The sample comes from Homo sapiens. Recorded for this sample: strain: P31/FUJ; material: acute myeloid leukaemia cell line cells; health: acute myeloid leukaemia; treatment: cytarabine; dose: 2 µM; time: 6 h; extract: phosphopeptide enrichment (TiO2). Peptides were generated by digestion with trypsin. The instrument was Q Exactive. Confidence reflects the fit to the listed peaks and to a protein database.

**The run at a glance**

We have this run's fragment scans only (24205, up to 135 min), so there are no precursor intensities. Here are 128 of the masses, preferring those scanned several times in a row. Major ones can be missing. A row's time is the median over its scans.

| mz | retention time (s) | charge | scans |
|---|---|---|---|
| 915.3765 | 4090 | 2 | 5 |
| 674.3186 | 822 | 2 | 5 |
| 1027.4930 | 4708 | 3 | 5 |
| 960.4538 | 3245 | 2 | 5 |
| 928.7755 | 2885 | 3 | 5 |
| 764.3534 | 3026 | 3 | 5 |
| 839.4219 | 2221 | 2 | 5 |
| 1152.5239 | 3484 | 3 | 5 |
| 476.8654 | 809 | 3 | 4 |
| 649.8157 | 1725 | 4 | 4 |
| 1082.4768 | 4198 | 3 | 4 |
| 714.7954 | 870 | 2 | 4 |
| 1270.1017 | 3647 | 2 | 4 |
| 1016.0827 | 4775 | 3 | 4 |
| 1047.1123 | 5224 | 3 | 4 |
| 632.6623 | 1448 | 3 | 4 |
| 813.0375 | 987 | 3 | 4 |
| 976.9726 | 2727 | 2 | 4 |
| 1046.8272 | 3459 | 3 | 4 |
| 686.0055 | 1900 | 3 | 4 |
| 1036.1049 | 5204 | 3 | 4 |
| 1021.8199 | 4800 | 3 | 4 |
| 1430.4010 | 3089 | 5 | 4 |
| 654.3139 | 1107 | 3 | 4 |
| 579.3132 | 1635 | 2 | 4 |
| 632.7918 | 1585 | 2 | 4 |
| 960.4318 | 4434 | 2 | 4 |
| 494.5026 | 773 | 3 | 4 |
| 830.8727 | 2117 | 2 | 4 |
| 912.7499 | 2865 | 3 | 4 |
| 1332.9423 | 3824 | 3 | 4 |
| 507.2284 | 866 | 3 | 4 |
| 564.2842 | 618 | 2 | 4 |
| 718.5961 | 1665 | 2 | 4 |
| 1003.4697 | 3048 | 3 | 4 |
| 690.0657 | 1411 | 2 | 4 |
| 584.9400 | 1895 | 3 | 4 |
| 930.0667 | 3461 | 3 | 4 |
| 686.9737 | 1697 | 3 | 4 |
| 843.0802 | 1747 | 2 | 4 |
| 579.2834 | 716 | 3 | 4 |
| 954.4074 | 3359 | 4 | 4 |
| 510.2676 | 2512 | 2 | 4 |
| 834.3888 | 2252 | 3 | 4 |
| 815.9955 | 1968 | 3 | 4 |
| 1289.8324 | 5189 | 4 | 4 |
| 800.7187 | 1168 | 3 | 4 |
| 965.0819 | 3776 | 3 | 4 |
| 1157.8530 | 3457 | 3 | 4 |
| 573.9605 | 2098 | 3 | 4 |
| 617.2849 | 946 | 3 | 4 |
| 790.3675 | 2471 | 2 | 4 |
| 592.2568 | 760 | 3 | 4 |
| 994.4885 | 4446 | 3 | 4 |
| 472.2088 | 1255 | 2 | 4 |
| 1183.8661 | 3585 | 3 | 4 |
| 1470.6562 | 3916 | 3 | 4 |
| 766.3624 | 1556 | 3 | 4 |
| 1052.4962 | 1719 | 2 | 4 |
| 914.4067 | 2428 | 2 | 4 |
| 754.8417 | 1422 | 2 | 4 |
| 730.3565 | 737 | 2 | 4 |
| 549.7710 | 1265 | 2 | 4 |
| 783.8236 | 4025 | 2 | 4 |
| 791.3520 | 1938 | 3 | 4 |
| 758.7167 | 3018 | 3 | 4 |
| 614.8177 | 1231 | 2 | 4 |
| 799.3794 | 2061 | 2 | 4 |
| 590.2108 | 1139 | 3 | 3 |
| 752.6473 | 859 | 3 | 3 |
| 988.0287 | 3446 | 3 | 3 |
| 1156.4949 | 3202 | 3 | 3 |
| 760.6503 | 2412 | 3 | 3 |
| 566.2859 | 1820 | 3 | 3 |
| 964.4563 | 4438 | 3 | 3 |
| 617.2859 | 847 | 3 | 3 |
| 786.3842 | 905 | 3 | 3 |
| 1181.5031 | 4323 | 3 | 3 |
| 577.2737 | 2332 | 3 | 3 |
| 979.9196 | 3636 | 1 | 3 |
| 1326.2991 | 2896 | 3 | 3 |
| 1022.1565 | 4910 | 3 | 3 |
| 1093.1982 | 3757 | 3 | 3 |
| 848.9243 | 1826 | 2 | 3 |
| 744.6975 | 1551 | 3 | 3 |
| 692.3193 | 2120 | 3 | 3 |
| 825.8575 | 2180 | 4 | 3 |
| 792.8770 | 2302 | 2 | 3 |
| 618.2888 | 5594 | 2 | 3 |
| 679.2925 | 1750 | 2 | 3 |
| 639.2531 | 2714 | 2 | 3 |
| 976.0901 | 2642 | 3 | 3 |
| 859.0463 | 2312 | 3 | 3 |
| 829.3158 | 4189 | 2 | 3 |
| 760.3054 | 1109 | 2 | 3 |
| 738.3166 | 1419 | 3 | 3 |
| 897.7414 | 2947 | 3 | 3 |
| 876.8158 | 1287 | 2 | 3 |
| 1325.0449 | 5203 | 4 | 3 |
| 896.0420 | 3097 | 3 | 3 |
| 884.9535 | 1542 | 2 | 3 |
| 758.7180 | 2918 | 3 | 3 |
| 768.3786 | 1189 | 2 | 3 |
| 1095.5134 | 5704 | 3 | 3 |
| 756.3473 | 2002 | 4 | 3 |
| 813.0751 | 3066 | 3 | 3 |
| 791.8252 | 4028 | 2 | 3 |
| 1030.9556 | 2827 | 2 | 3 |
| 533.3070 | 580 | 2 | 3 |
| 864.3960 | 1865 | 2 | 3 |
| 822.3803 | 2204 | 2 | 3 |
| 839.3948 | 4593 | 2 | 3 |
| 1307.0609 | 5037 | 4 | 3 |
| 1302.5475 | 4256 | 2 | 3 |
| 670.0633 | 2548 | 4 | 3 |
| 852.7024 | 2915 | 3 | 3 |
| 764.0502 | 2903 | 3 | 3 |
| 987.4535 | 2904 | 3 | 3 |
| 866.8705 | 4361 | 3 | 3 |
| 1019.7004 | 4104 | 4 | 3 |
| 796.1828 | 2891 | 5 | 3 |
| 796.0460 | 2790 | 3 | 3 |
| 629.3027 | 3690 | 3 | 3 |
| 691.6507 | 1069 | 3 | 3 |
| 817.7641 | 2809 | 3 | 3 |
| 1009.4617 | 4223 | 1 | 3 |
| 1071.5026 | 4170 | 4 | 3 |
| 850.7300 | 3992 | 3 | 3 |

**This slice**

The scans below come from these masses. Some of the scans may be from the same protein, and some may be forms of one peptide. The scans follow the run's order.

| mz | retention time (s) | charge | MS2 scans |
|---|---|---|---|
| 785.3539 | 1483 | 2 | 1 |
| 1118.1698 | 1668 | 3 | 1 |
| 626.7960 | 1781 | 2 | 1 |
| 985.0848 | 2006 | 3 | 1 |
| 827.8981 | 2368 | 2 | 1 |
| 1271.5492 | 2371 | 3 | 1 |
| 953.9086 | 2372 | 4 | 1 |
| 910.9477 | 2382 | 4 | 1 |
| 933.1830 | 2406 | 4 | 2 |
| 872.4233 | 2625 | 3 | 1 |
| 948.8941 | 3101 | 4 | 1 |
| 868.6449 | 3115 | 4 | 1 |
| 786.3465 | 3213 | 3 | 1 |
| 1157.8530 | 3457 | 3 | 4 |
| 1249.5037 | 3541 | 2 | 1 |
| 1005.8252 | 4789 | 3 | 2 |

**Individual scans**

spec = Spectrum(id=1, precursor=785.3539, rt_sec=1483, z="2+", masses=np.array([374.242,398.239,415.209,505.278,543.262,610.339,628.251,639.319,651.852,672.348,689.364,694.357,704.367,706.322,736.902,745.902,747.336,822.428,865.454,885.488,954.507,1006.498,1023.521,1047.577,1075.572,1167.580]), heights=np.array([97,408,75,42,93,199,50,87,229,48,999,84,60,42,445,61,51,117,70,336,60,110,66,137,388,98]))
Rank 1: SAQGSSS[Phospho]PVPSMVQK (0.70) / SAQGSS[Phospho]SPVPSMVQK (0.10) / SAQGS[Phospho]SSPVPSMVQK (0.05)
The doubt is over which residue is modified.
Annotated peaks, assuming the first: y6+ = 689.364, y8+ = 885.488, y3+ = 374.242, internal PSMVQ = 543.262, y9-H3PO4+ = 954.507, y6-NH3+ = 672.348, y13++ = 706.322, y4+ = 505.278

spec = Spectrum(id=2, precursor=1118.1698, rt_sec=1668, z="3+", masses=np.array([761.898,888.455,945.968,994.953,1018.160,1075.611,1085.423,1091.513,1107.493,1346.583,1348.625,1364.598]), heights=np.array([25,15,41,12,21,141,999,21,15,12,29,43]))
Rank 1: SDSIRPALNS[Phospho]PVERPSSDQEEGETSAQTER (0.20) / SDSIRPALNSPVERPSS[Phospho]DQEEGETSAQTER (0.15) / SDSIRPALNSPVERPS[Phospho]SDQEEGETSAQTER (0.15) / another sequence or form (0.50)
The doubt is over which residue is modified.
Annotated peaks, assuming the first: y12+ = 1364.598, b18-H3PO4++ = 945.968, y25-H3PO4++ = 1348.625, y10+ = 1107.493, b17-H3PO4++ = 888.455, b18++ = 994.953, y12-H2O+ = 1346.583

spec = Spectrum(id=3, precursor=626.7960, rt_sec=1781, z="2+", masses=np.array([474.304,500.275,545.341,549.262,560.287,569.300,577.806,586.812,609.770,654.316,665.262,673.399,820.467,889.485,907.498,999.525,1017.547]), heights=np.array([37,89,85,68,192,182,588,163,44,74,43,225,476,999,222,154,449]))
Rank 1: HQS[Phospho]FGAAVLSR (0.99)
Annotated peaks: y9-H3PO4+ = 889.485, precursor-H3PO4++ = 577.806, y8+ = 820.467, y10-H3PO4+ = 1017.547, y7+ = 673.399, y5+ = 545.341, y10-H2O++ = 549.262, y4+ = 474.304

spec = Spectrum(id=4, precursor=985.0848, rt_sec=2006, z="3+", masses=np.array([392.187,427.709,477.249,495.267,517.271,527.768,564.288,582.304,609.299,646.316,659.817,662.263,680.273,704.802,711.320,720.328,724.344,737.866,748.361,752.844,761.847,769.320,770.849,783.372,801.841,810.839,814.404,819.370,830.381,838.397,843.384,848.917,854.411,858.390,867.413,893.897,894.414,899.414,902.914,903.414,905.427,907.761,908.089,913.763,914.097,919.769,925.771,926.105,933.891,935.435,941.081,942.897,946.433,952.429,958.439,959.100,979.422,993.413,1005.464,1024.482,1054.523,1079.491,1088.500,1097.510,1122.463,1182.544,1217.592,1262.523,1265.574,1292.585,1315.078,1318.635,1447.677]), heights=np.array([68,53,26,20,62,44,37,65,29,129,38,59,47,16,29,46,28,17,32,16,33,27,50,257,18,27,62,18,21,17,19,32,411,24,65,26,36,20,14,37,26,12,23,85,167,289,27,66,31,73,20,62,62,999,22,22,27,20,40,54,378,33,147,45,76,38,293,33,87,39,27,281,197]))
Rank 1: RAPSTS[Phospho]PS[Phospho]FEGTQETYTVAHEENVR (0.50) / RAPS[Phospho]TSPS[Phospho]FEGTQETYTVAHEENVR (0.40) / RAPS[Phospho]TS[Phospho]PSFEGTQETYTVAHEENVR (0.05)
The doubt is over which residue is modified.
Annotated peaks, assuming the first: precursor-H3PO4+++ = 952.429, y7+ = 854.411, y9+ = 1054.523, y10+ = 1217.592, y11+ = 1318.635, y6+ = 783.372, y12+ = 1447.677, y19-H3PO4++ = 1088.500, y5+ = 646.316, b10-H3PO4+ = 1122.463, y6++ = 392.187, b6-H3PO4+ = 582.304, y15++ = 867.413, y4+ = 517.271, b6-H2O+ = 662.263, y7++ = 427.709, b6+ = 680.273, y9++ = 527.768, y17++ = 1005.464, y11++ = 659.817, y21-H2O++ = 1262.523, y10++ = 609.299, y12++ = 724.344, b14-H3PO4++ = 769.320, precursor-NH3+++ = 979.422, y8++ = 477.249, y15-H2O++ = 858.390, y14-NH3++ = 830.381, b9-H3PO4+ = 993.413, b5-H2O+ = 495.267, b13-H3PO4++ = 704.802

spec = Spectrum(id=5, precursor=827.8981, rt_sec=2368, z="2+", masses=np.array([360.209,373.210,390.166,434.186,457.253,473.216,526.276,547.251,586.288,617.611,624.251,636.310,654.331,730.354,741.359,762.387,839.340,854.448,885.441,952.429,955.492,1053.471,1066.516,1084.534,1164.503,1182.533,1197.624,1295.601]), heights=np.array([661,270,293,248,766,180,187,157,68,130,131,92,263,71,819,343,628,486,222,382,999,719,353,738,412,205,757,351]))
Rank 1: LVM[Oxidation]LETLSQS[Phospho]PQGR (0.99)
Annotated peaks: y9-H3PO4+ = 955.492, y7-H3PO4+ = 741.359, y4+ = 457.253, b11-H3PO4+ = 1197.624, y10-H3PO4+ = 1084.534, y9+ = 1053.471, y7+ = 839.340, y8-H3PO4+ = 854.448, y10-H2O+ = 1164.503, y8+ = 952.429, b11+ = 1295.601, y6-H3PO4+ = 654.331, y5-H3PO4+ = 526.276, y5+ = 624.251

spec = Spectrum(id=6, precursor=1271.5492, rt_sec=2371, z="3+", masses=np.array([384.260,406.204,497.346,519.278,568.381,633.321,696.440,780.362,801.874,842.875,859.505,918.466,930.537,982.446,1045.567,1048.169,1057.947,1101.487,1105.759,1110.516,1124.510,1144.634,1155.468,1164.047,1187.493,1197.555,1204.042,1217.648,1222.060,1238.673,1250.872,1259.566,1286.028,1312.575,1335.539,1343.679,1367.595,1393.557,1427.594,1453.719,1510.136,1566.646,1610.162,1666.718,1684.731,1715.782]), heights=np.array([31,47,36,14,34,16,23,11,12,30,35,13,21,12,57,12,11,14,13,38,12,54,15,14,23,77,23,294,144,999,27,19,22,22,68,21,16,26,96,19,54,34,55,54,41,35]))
Rank 1: KAALLAQYADVT[Phospho]DEEDEADEKDDSGATTM[Oxidation]NIGSDK (0.99)
Annotated peaks: y14+ = 1427.594, y12+ = 1197.555, y25-H3PO4++ = 1335.539, b10+ = 1045.567, y16-H2O+ = 1666.718, b11+ = 1144.634, y16+ = 1684.731, y11+ = 1110.516, b5+ = 497.346, b8+ = 859.505, b6+ = 568.381, b4+ = 384.260, y16++ = 842.875, b7+ = 696.440, y24-H3PO4++ = 1286.028, y13+ = 1312.575, b9+ = 930.537, b23-H3PO4++ = 1259.566, y6+ = 633.321, y5+ = 519.278, y9+ = 982.446, y7+ = 780.362, y20++ = 1057.947

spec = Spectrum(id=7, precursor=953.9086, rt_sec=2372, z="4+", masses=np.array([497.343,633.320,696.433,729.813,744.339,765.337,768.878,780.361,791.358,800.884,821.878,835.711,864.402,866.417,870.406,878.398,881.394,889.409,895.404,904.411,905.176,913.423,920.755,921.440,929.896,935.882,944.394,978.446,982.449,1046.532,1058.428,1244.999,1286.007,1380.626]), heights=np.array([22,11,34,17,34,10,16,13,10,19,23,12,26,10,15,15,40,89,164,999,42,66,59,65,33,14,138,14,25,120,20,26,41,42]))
Rank 1: KAALLAQYADVTDEEDEADEKDDS[Phospho]GATTM[Oxidation]NIGSDK (0.35) / KAALLAQYADVT[Phospho]DEEDEADEKDDSGATTM[Oxidation]NIGSDK (0.15) / KAALLAQY[Phospho]ADVTDEEDEADEKDDSGATTM[Oxidation]NIGSDK (0.10) / another sequence or form (0.40)
The doubt is over which residue is modified.
Annotated peaks, assuming the first: b26+++ = 944.394, y24-H3PO4++ = 1286.007, y8+ = 881.394, b7+ = 696.433, y9+ = 982.449, b5+ = 497.343, y7+ = 780.361, y6+ = 633.320

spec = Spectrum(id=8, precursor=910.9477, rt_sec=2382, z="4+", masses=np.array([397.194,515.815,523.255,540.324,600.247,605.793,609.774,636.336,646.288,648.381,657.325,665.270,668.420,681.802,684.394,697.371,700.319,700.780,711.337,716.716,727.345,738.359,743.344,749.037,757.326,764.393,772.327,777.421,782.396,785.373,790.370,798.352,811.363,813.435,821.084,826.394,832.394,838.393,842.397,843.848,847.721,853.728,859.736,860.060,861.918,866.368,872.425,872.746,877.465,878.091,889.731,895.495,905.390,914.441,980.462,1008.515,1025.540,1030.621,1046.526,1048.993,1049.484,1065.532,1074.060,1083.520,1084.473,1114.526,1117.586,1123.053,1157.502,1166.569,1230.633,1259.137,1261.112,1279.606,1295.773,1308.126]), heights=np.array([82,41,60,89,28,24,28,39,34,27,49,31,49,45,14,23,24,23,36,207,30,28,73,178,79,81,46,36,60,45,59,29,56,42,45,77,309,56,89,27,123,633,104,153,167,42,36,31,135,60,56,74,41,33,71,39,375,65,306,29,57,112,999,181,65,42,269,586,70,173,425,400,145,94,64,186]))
Rank 1: QLPALDGSLMGPESPPAQEEEAPVS[Phospho]PHKKPAPQK (0.90)
Annotated peaks: y20-H3PO4++ = 1074.060, y20++ = 1123.053, y23-H3PO4++ = 1230.633, y24-H3PO4++ = 1259.137, y19-H3PO4++ = 1025.540, y21-H3PO4++ = 1117.586, y24++ = 1308.126, y20+++ = 749.037, y21++ = 1166.569, y15++ = 861.918, b9-H2O+ = 877.465, b11-H2O+ = 1065.532, y23++ = 1279.606, y5+ = 540.324, b8-H2O+ = 764.393, y31++++ = 826.394, b9+ = 895.495, y9+ = 1030.621, y12-H3PO4+ = 1295.773, b8+ = 782.396, y6+ = 668.420, y20-NH3++ = 1114.526, y9++ = 515.815, b10-H2O+ = 1008.515, y24+++ = 872.425, y12-H3PO4++ = 648.381, y12++ = 697.371

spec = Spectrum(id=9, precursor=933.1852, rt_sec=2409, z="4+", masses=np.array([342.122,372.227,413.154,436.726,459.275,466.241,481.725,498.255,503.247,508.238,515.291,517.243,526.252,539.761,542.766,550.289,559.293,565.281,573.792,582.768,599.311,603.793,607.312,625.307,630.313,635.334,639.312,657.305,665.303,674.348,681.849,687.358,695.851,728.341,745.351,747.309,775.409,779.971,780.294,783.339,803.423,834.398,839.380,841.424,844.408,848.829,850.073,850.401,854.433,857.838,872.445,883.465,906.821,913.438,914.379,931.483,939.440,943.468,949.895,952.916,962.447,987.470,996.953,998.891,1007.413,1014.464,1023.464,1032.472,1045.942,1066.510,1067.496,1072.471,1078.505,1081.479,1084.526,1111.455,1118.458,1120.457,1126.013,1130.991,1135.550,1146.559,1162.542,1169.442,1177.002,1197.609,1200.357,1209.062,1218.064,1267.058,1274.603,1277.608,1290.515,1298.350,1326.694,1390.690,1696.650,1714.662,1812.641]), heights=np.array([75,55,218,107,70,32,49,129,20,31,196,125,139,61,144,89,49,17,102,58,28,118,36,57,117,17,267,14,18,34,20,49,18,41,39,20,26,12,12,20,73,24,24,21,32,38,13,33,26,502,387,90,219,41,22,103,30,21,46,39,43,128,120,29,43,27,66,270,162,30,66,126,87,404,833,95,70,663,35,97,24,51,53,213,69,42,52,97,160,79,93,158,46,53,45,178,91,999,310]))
Rank 1: KYTLENKEEGSLS[Phospho]DTEADAVSGQLPDPTTNPSAGK (0.40) / KYTLENKEEGS[Phospho]LSDTEADAVSGQLPDPTTNPSAGK (0.35) / KYTLENKEEGSLSDT[Phospho]EADAVSGQLPDPTTNPSAGK (0.10)
The doubt is over which residue is modified.
Annotated peaks, assuming the first: y11+ = 1084.526, b19++ = 1081.479, y9+ = 872.445, y30+++ = 1032.472, b18++ = 1045.942, b23-H3PO4++ = 1218.064, y11++ = 542.766, y10+ = 987.470, b19-H2O++ = 1072.471, b18-H3PO4++ = 996.953, y9++ = 436.726, b20++ = 1130.991, b24-H3PO4++ = 1274.603, b23++ = 1267.058, y11-NH3+ = 1067.496, y12+ = 1197.609, y19++ = 913.438, b16++ = 952.916, y7+ = 674.348, b17-H3PO4++ = 939.440, y11-H2O+ = 1066.510, y12++ = 599.311, y8+ = 775.409, y9-H2O+ = 854.433, b9+ = 1135.550, b21+++ = 783.339, b5+ = 635.334

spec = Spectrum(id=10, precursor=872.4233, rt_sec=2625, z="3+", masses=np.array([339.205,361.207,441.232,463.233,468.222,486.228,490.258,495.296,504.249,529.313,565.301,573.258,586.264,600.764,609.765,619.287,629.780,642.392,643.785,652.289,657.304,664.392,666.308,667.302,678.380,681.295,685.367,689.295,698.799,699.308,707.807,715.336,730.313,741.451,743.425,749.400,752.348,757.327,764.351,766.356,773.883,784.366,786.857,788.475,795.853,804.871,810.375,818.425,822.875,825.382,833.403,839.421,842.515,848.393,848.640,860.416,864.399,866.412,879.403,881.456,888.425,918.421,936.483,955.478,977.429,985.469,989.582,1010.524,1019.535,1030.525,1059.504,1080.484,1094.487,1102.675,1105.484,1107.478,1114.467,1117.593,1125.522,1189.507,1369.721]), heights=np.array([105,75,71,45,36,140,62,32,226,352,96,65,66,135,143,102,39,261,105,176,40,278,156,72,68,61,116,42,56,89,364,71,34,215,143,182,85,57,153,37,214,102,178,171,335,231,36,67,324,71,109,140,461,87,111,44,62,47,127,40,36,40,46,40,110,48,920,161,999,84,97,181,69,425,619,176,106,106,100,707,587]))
Rank 1: KIEEAM[Oxidation]DGSET[Phospho]PQLFTVLPEKR selected as M+1 (0.85) / another sequence or form (0.15)
Annotated peaks: y8+ = 989.582, b11-H3PO4+ = 1189.507, y7+ = 842.515, y9+ = 1102.675, b13-H3PO4++ = 707.807, y4+ = 529.313, y11++ = 664.392, y5+ = 642.392, b14-H3PO4++ = 764.351, precursor-H3PO4+++ = 839.421, b9+ = 977.429, internal PQL = 339.205, b12-H3PO4++ = 643.785, precursor-NH3+++ = 866.412, b16-H3PO4++ = 888.425, y8++ = 495.296

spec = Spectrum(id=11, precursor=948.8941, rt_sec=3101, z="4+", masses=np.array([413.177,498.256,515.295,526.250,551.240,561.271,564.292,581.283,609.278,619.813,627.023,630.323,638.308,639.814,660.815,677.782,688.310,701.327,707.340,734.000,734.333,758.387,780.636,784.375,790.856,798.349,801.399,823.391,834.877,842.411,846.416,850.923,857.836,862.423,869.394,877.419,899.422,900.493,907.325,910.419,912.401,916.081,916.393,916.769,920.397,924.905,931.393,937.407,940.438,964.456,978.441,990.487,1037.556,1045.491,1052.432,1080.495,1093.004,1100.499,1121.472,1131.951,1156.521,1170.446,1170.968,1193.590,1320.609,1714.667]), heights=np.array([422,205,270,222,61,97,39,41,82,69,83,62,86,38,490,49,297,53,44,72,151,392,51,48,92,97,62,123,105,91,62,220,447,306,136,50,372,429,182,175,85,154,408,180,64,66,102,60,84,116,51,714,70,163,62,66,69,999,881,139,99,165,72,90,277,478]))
Rank 1: WKGY[Phospho]DSEDDTWEPEQHLVNC[Carbamidomethyl]EEYIHDFNR selected as M+1 (0.45) / WKGYDS[Phospho]EDDTWEPEQHLVNC[Carbamidomethyl]EEYIHDFNR selected as M+1 (0.10) / WKGYDSEDDT[Phospho]WEPEQHLVNC[Carbamidomethyl]EEYIHDFNR selected as M+1 (0.05) / another sequence or form (0.40)
The doubt is over which residue is modified.
Annotated peaks, assuming the first: y17++ = 1100.499, y5+ = 688.310, y17+++ 13C = 734.333, y7+ = 964.456, y12++ = 798.349, y17+++ = 734.000, y6+ = 801.399, y15-H2O++ = 978.441, y6-NH3+ = 784.375

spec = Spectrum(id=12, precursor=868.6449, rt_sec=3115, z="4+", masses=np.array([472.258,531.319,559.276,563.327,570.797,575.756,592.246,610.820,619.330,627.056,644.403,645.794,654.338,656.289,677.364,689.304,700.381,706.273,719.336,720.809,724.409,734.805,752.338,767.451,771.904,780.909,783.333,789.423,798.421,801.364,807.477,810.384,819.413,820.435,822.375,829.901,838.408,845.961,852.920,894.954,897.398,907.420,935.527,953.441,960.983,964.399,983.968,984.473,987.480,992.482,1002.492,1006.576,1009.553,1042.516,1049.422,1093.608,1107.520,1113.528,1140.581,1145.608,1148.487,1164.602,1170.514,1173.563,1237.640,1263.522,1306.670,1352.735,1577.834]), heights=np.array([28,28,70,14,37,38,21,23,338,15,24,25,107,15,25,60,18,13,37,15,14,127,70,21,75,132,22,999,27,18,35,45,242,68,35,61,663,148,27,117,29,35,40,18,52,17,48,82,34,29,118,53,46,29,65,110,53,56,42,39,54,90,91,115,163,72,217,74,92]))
Rank 1: VEMGTSSQNDVDM[Oxidation]SWIPQETLNQINKAS[Phospho]PR (0.90)
Annotated peaks: y14-H3PO4++ = 789.423, y14++ = 838.408, y15-H3PO4++ = 845.961, y15++ = 894.954, y14-H3PO4+ = 1577.834, y12-H3PO4+ = 1352.735, b12+ = 1263.522, y6+ = 752.338, y14+++ = 559.276, b10+ = 1049.422, y14-NH3++ = 829.901, b11+ = 1148.487, y9+ = 1107.520, y9-H3PO4+ = 1009.553, y10++ = 610.820, y7-H3PO4+ = 767.451

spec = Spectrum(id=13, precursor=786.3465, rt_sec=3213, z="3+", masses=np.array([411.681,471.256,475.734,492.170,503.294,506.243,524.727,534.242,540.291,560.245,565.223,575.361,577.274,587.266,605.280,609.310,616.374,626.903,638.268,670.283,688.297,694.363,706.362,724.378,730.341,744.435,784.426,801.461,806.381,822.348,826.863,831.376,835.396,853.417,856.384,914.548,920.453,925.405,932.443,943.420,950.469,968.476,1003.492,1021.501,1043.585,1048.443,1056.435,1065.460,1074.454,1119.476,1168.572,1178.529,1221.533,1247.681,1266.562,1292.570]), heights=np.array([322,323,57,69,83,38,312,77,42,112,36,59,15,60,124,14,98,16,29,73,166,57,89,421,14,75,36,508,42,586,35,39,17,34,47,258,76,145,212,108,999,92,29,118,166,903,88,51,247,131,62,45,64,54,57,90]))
Rank 1: SAMDSPVPASM[Oxidation]FAPEPSS[Phospho]PGAAR selected as M+1 (0.90)
Annotated peaks: y10-H3PO4+ = 950.469, y10+ = 1048.443, y8+ = 822.348, y8-H3PO4+ = 724.378, y8++ = 411.681, y10++ = 524.727, b7+ = 688.297, b10-H2O+ = 925.405, y11+ = 1119.476, y11-H3PO4+ = 1021.501, y11++ = 560.245, b10+ = 943.420, b7-H2O+ = 670.283, b5+ = 492.170, y12-H3PO4+ = 1168.572, y12+ = 1266.562, y10-H3PO4++ = 475.734, b9+ = 856.384, y6-H3PO4+ = 540.291, y9-H3PO4+ = 853.417, y6+ = 638.268, y17-H3PO4++ = 835.396

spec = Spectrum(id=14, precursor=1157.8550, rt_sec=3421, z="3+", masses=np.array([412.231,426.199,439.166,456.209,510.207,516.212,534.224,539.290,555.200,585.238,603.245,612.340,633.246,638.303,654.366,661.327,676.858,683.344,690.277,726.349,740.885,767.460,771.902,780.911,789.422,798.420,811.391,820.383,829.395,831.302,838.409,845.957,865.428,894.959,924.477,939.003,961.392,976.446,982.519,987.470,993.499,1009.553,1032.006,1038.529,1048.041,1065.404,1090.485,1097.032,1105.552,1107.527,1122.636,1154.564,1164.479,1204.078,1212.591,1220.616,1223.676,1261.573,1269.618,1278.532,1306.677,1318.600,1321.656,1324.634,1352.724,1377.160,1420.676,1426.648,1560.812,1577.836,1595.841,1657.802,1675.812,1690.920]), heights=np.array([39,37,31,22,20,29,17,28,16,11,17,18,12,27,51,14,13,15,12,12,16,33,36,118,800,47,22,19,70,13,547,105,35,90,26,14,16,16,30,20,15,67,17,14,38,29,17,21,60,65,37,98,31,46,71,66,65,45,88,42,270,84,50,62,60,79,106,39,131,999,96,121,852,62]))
The same neutral mass as scan 12, in a different charge state, but 5 min later. A modification may sit on another residue here, which would move the fragments between the two sites. Shared peaks include scan 12's y9+, y14++ and y15++.
Rank 1: VEM[Oxidation]GTSSQNDVDMSWIPQETLNQINKAS[Phospho]PR (0.99)
Annotated peaks: y14-H3PO4+ = 1577.836, y14+ = 1675.812, y14-H3PO4++ = 789.422, y14++ = 838.409, y14-H2O+ = 1657.802, y25-H3PO4++ = 1420.676, y15-H3PO4++ = 845.957, y19++ = 1154.564, y15++ = 894.959, y22-H3PO4++ = 1269.618, y22++ = 1318.600, y24-H3PO4++ = 1377.160, y21-H3PO4++ = 1212.591, y14-H2O++ = 829.395, y9-H3PO4+ = 1009.553, y10+ = 1220.616, y11-H3PO4+ = 1223.676, y9+ = 1107.527, y15-H3PO4+ = 1690.920, y19-H3PO4++ = 1105.552, y12-H3PO4+ = 1352.724, y6-H3PO4+ = 654.366, y11+ = 1321.656, y20++ = 1204.078, y21++ = 1261.573, y4-H3PO4+ = 412.231, y18-H3PO4++ = 1048.041, y10-H3PO4+ = 1122.636, y7+ = 865.428, y7-H3PO4+ = 767.460, b11+ = 1164.479, y3+ = 439.166, y17-H3PO4++ = 982.519, b10+ = 1065.404, b5-H2O+ = 516.212, y5+ = 638.303, internal PQET = 456.209, y18++ = 1097.032, y4+ = 510.207, y11-H3PO4++ = 612.340, b6-H2O+ = 603.245, b5+ = 534.224, y9-NH3+ = 1090.485, y13-H3PO4++ = 740.885, y8-NH3+ = 976.446, y8+ = 993.499, y16-H3PO4++ = 939.003, y11++ = 661.327, y12-H3PO4++ = 676.858, b7-H2O+ = 690.277

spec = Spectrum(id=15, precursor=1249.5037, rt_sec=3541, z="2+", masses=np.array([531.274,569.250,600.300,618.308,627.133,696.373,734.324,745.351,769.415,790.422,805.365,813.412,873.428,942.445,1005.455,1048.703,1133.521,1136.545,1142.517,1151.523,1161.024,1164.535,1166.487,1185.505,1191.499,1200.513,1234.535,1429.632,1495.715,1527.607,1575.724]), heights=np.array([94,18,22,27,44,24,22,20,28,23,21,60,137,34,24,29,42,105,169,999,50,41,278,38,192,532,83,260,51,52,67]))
Rank 1: S[Phospho]SEFEDFWRPPS[Phospho]PSASPASEK (0.55) / SS[Phospho]EFEDFWRPPS[Phospho]PSASPASEK (0.35)
The doubt is over which residue is modified.
Annotated peaks, assuming the first: precursor-H3PO4++ = 1200.513, b9-H3PO4+ = 1166.487, y9+ = 873.428, y5+ = 531.274, y12+ = 1234.535, y15-H3PO4++ = 813.412, y10-H3PO4+ = 942.445, y6+ = 618.308, y6-H2O+ = 600.300, y11++ = 569.250

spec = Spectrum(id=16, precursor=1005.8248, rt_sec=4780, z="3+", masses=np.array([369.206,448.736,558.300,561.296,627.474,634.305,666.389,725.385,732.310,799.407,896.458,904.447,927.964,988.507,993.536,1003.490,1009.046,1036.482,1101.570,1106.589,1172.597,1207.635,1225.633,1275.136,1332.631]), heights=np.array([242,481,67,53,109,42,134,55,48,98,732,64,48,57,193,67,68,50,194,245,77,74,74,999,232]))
Rank 1: [Acetyl]-AAAITDMADLEELSRLS[Phospho]PLPPGSPGSAAR (0.55) / [Acetyl]-AAAITDMADLEELS[Phospho]RLSPLPPGSPGSAAR (0.05) / another sequence or form (0.40)
The doubt is over which residue is modified.
Annotated peaks, assuming the first: y25-H3PO4++ = 1275.136, y10+ = 896.458, y10++ = 448.736, y12+ = 1106.589, b4+ = 369.206, y22-H3PO4++ = 1101.570, y9+ = 799.407, y6+ = 558.300, y18-NH3++ = 927.964

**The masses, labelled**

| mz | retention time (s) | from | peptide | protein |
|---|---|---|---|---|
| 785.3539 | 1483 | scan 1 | SAQGSSS[Phospho]PVPSMVQK (site uncertain) | NUP214 |
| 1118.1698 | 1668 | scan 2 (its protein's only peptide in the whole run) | SDSIRPALNS[Phospho]PVERPSSDQEEGETSAQTER (only a guess) | AMFR, if the peptide is right (rests on one peptide) |
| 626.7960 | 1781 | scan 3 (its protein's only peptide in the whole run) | HQS[Phospho]FGAAVLSR | ARHGEF16 (rests on one peptide) |
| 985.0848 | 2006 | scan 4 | RAPSTS[Phospho]PS[Phospho]FEGTQETYTVAHEENVR (site uncertain) | MCRIP2 |
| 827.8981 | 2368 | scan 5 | LVM[Oxidation]LETLSQS[Phospho]PQGR | PCBP1 |
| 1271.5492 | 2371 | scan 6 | KAALLAQYADVT[Phospho]DEEDEADEKDDSGATTM[Oxidation]NIGSDK | CCDC43 |
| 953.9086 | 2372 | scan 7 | KAALLAQYADVTDEEDEADEKDDS[Phospho]GATTM[Oxidation]NIGSDK (only a guess) | CCDC43, if the peptide is right |
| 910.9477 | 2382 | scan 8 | QLPALDGSLMGPESPPAQEEEAPVS[Phospho]PHKKPAPQK | KRI1 |
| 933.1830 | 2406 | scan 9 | KYTLENKEEGSLS[Phospho]DTEADAVSGQLPDPTTNPSAGK (site uncertain) | LRRC47 |
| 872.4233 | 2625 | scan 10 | KIEEAM[Oxidation]DGSET[Phospho]PQLFTVLPEKR selected as M+1 | SF3B2 |
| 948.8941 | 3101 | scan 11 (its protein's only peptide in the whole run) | WKGY[Phospho]DSEDDTWEPEQHLVNC[Carbamidomethyl]EEYIHDFNR selected as M+1 (only a guess) | CDYL, if the peptide is right (rests on one peptide) |
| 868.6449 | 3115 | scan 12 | VEMGTSSQNDVDM[Oxidation]SWIPQETLNQINKAS[Phospho]PR | SSR1 |
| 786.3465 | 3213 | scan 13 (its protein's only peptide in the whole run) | SAMDSPVPASM[Oxidation]FAPEPSS[Phospho]PGAAR selected as M+1 | GTPBP1 (rests on one peptide) |
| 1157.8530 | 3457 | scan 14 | VEM[Oxidation]GTSSQNDVDMSWIPQETLNQINKAS[Phospho]PR | SSR1 |
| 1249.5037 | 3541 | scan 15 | S[Phospho]SEFEDFWRPPS[Phospho]PSASPASEK (site uncertain) | GFI1 |
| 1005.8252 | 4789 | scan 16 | [Acetyl]-AAAITDMADLEELSRLS[Phospho]PLPPGSPGSAAR (uncertain) | AEBP2, if the peptide is right |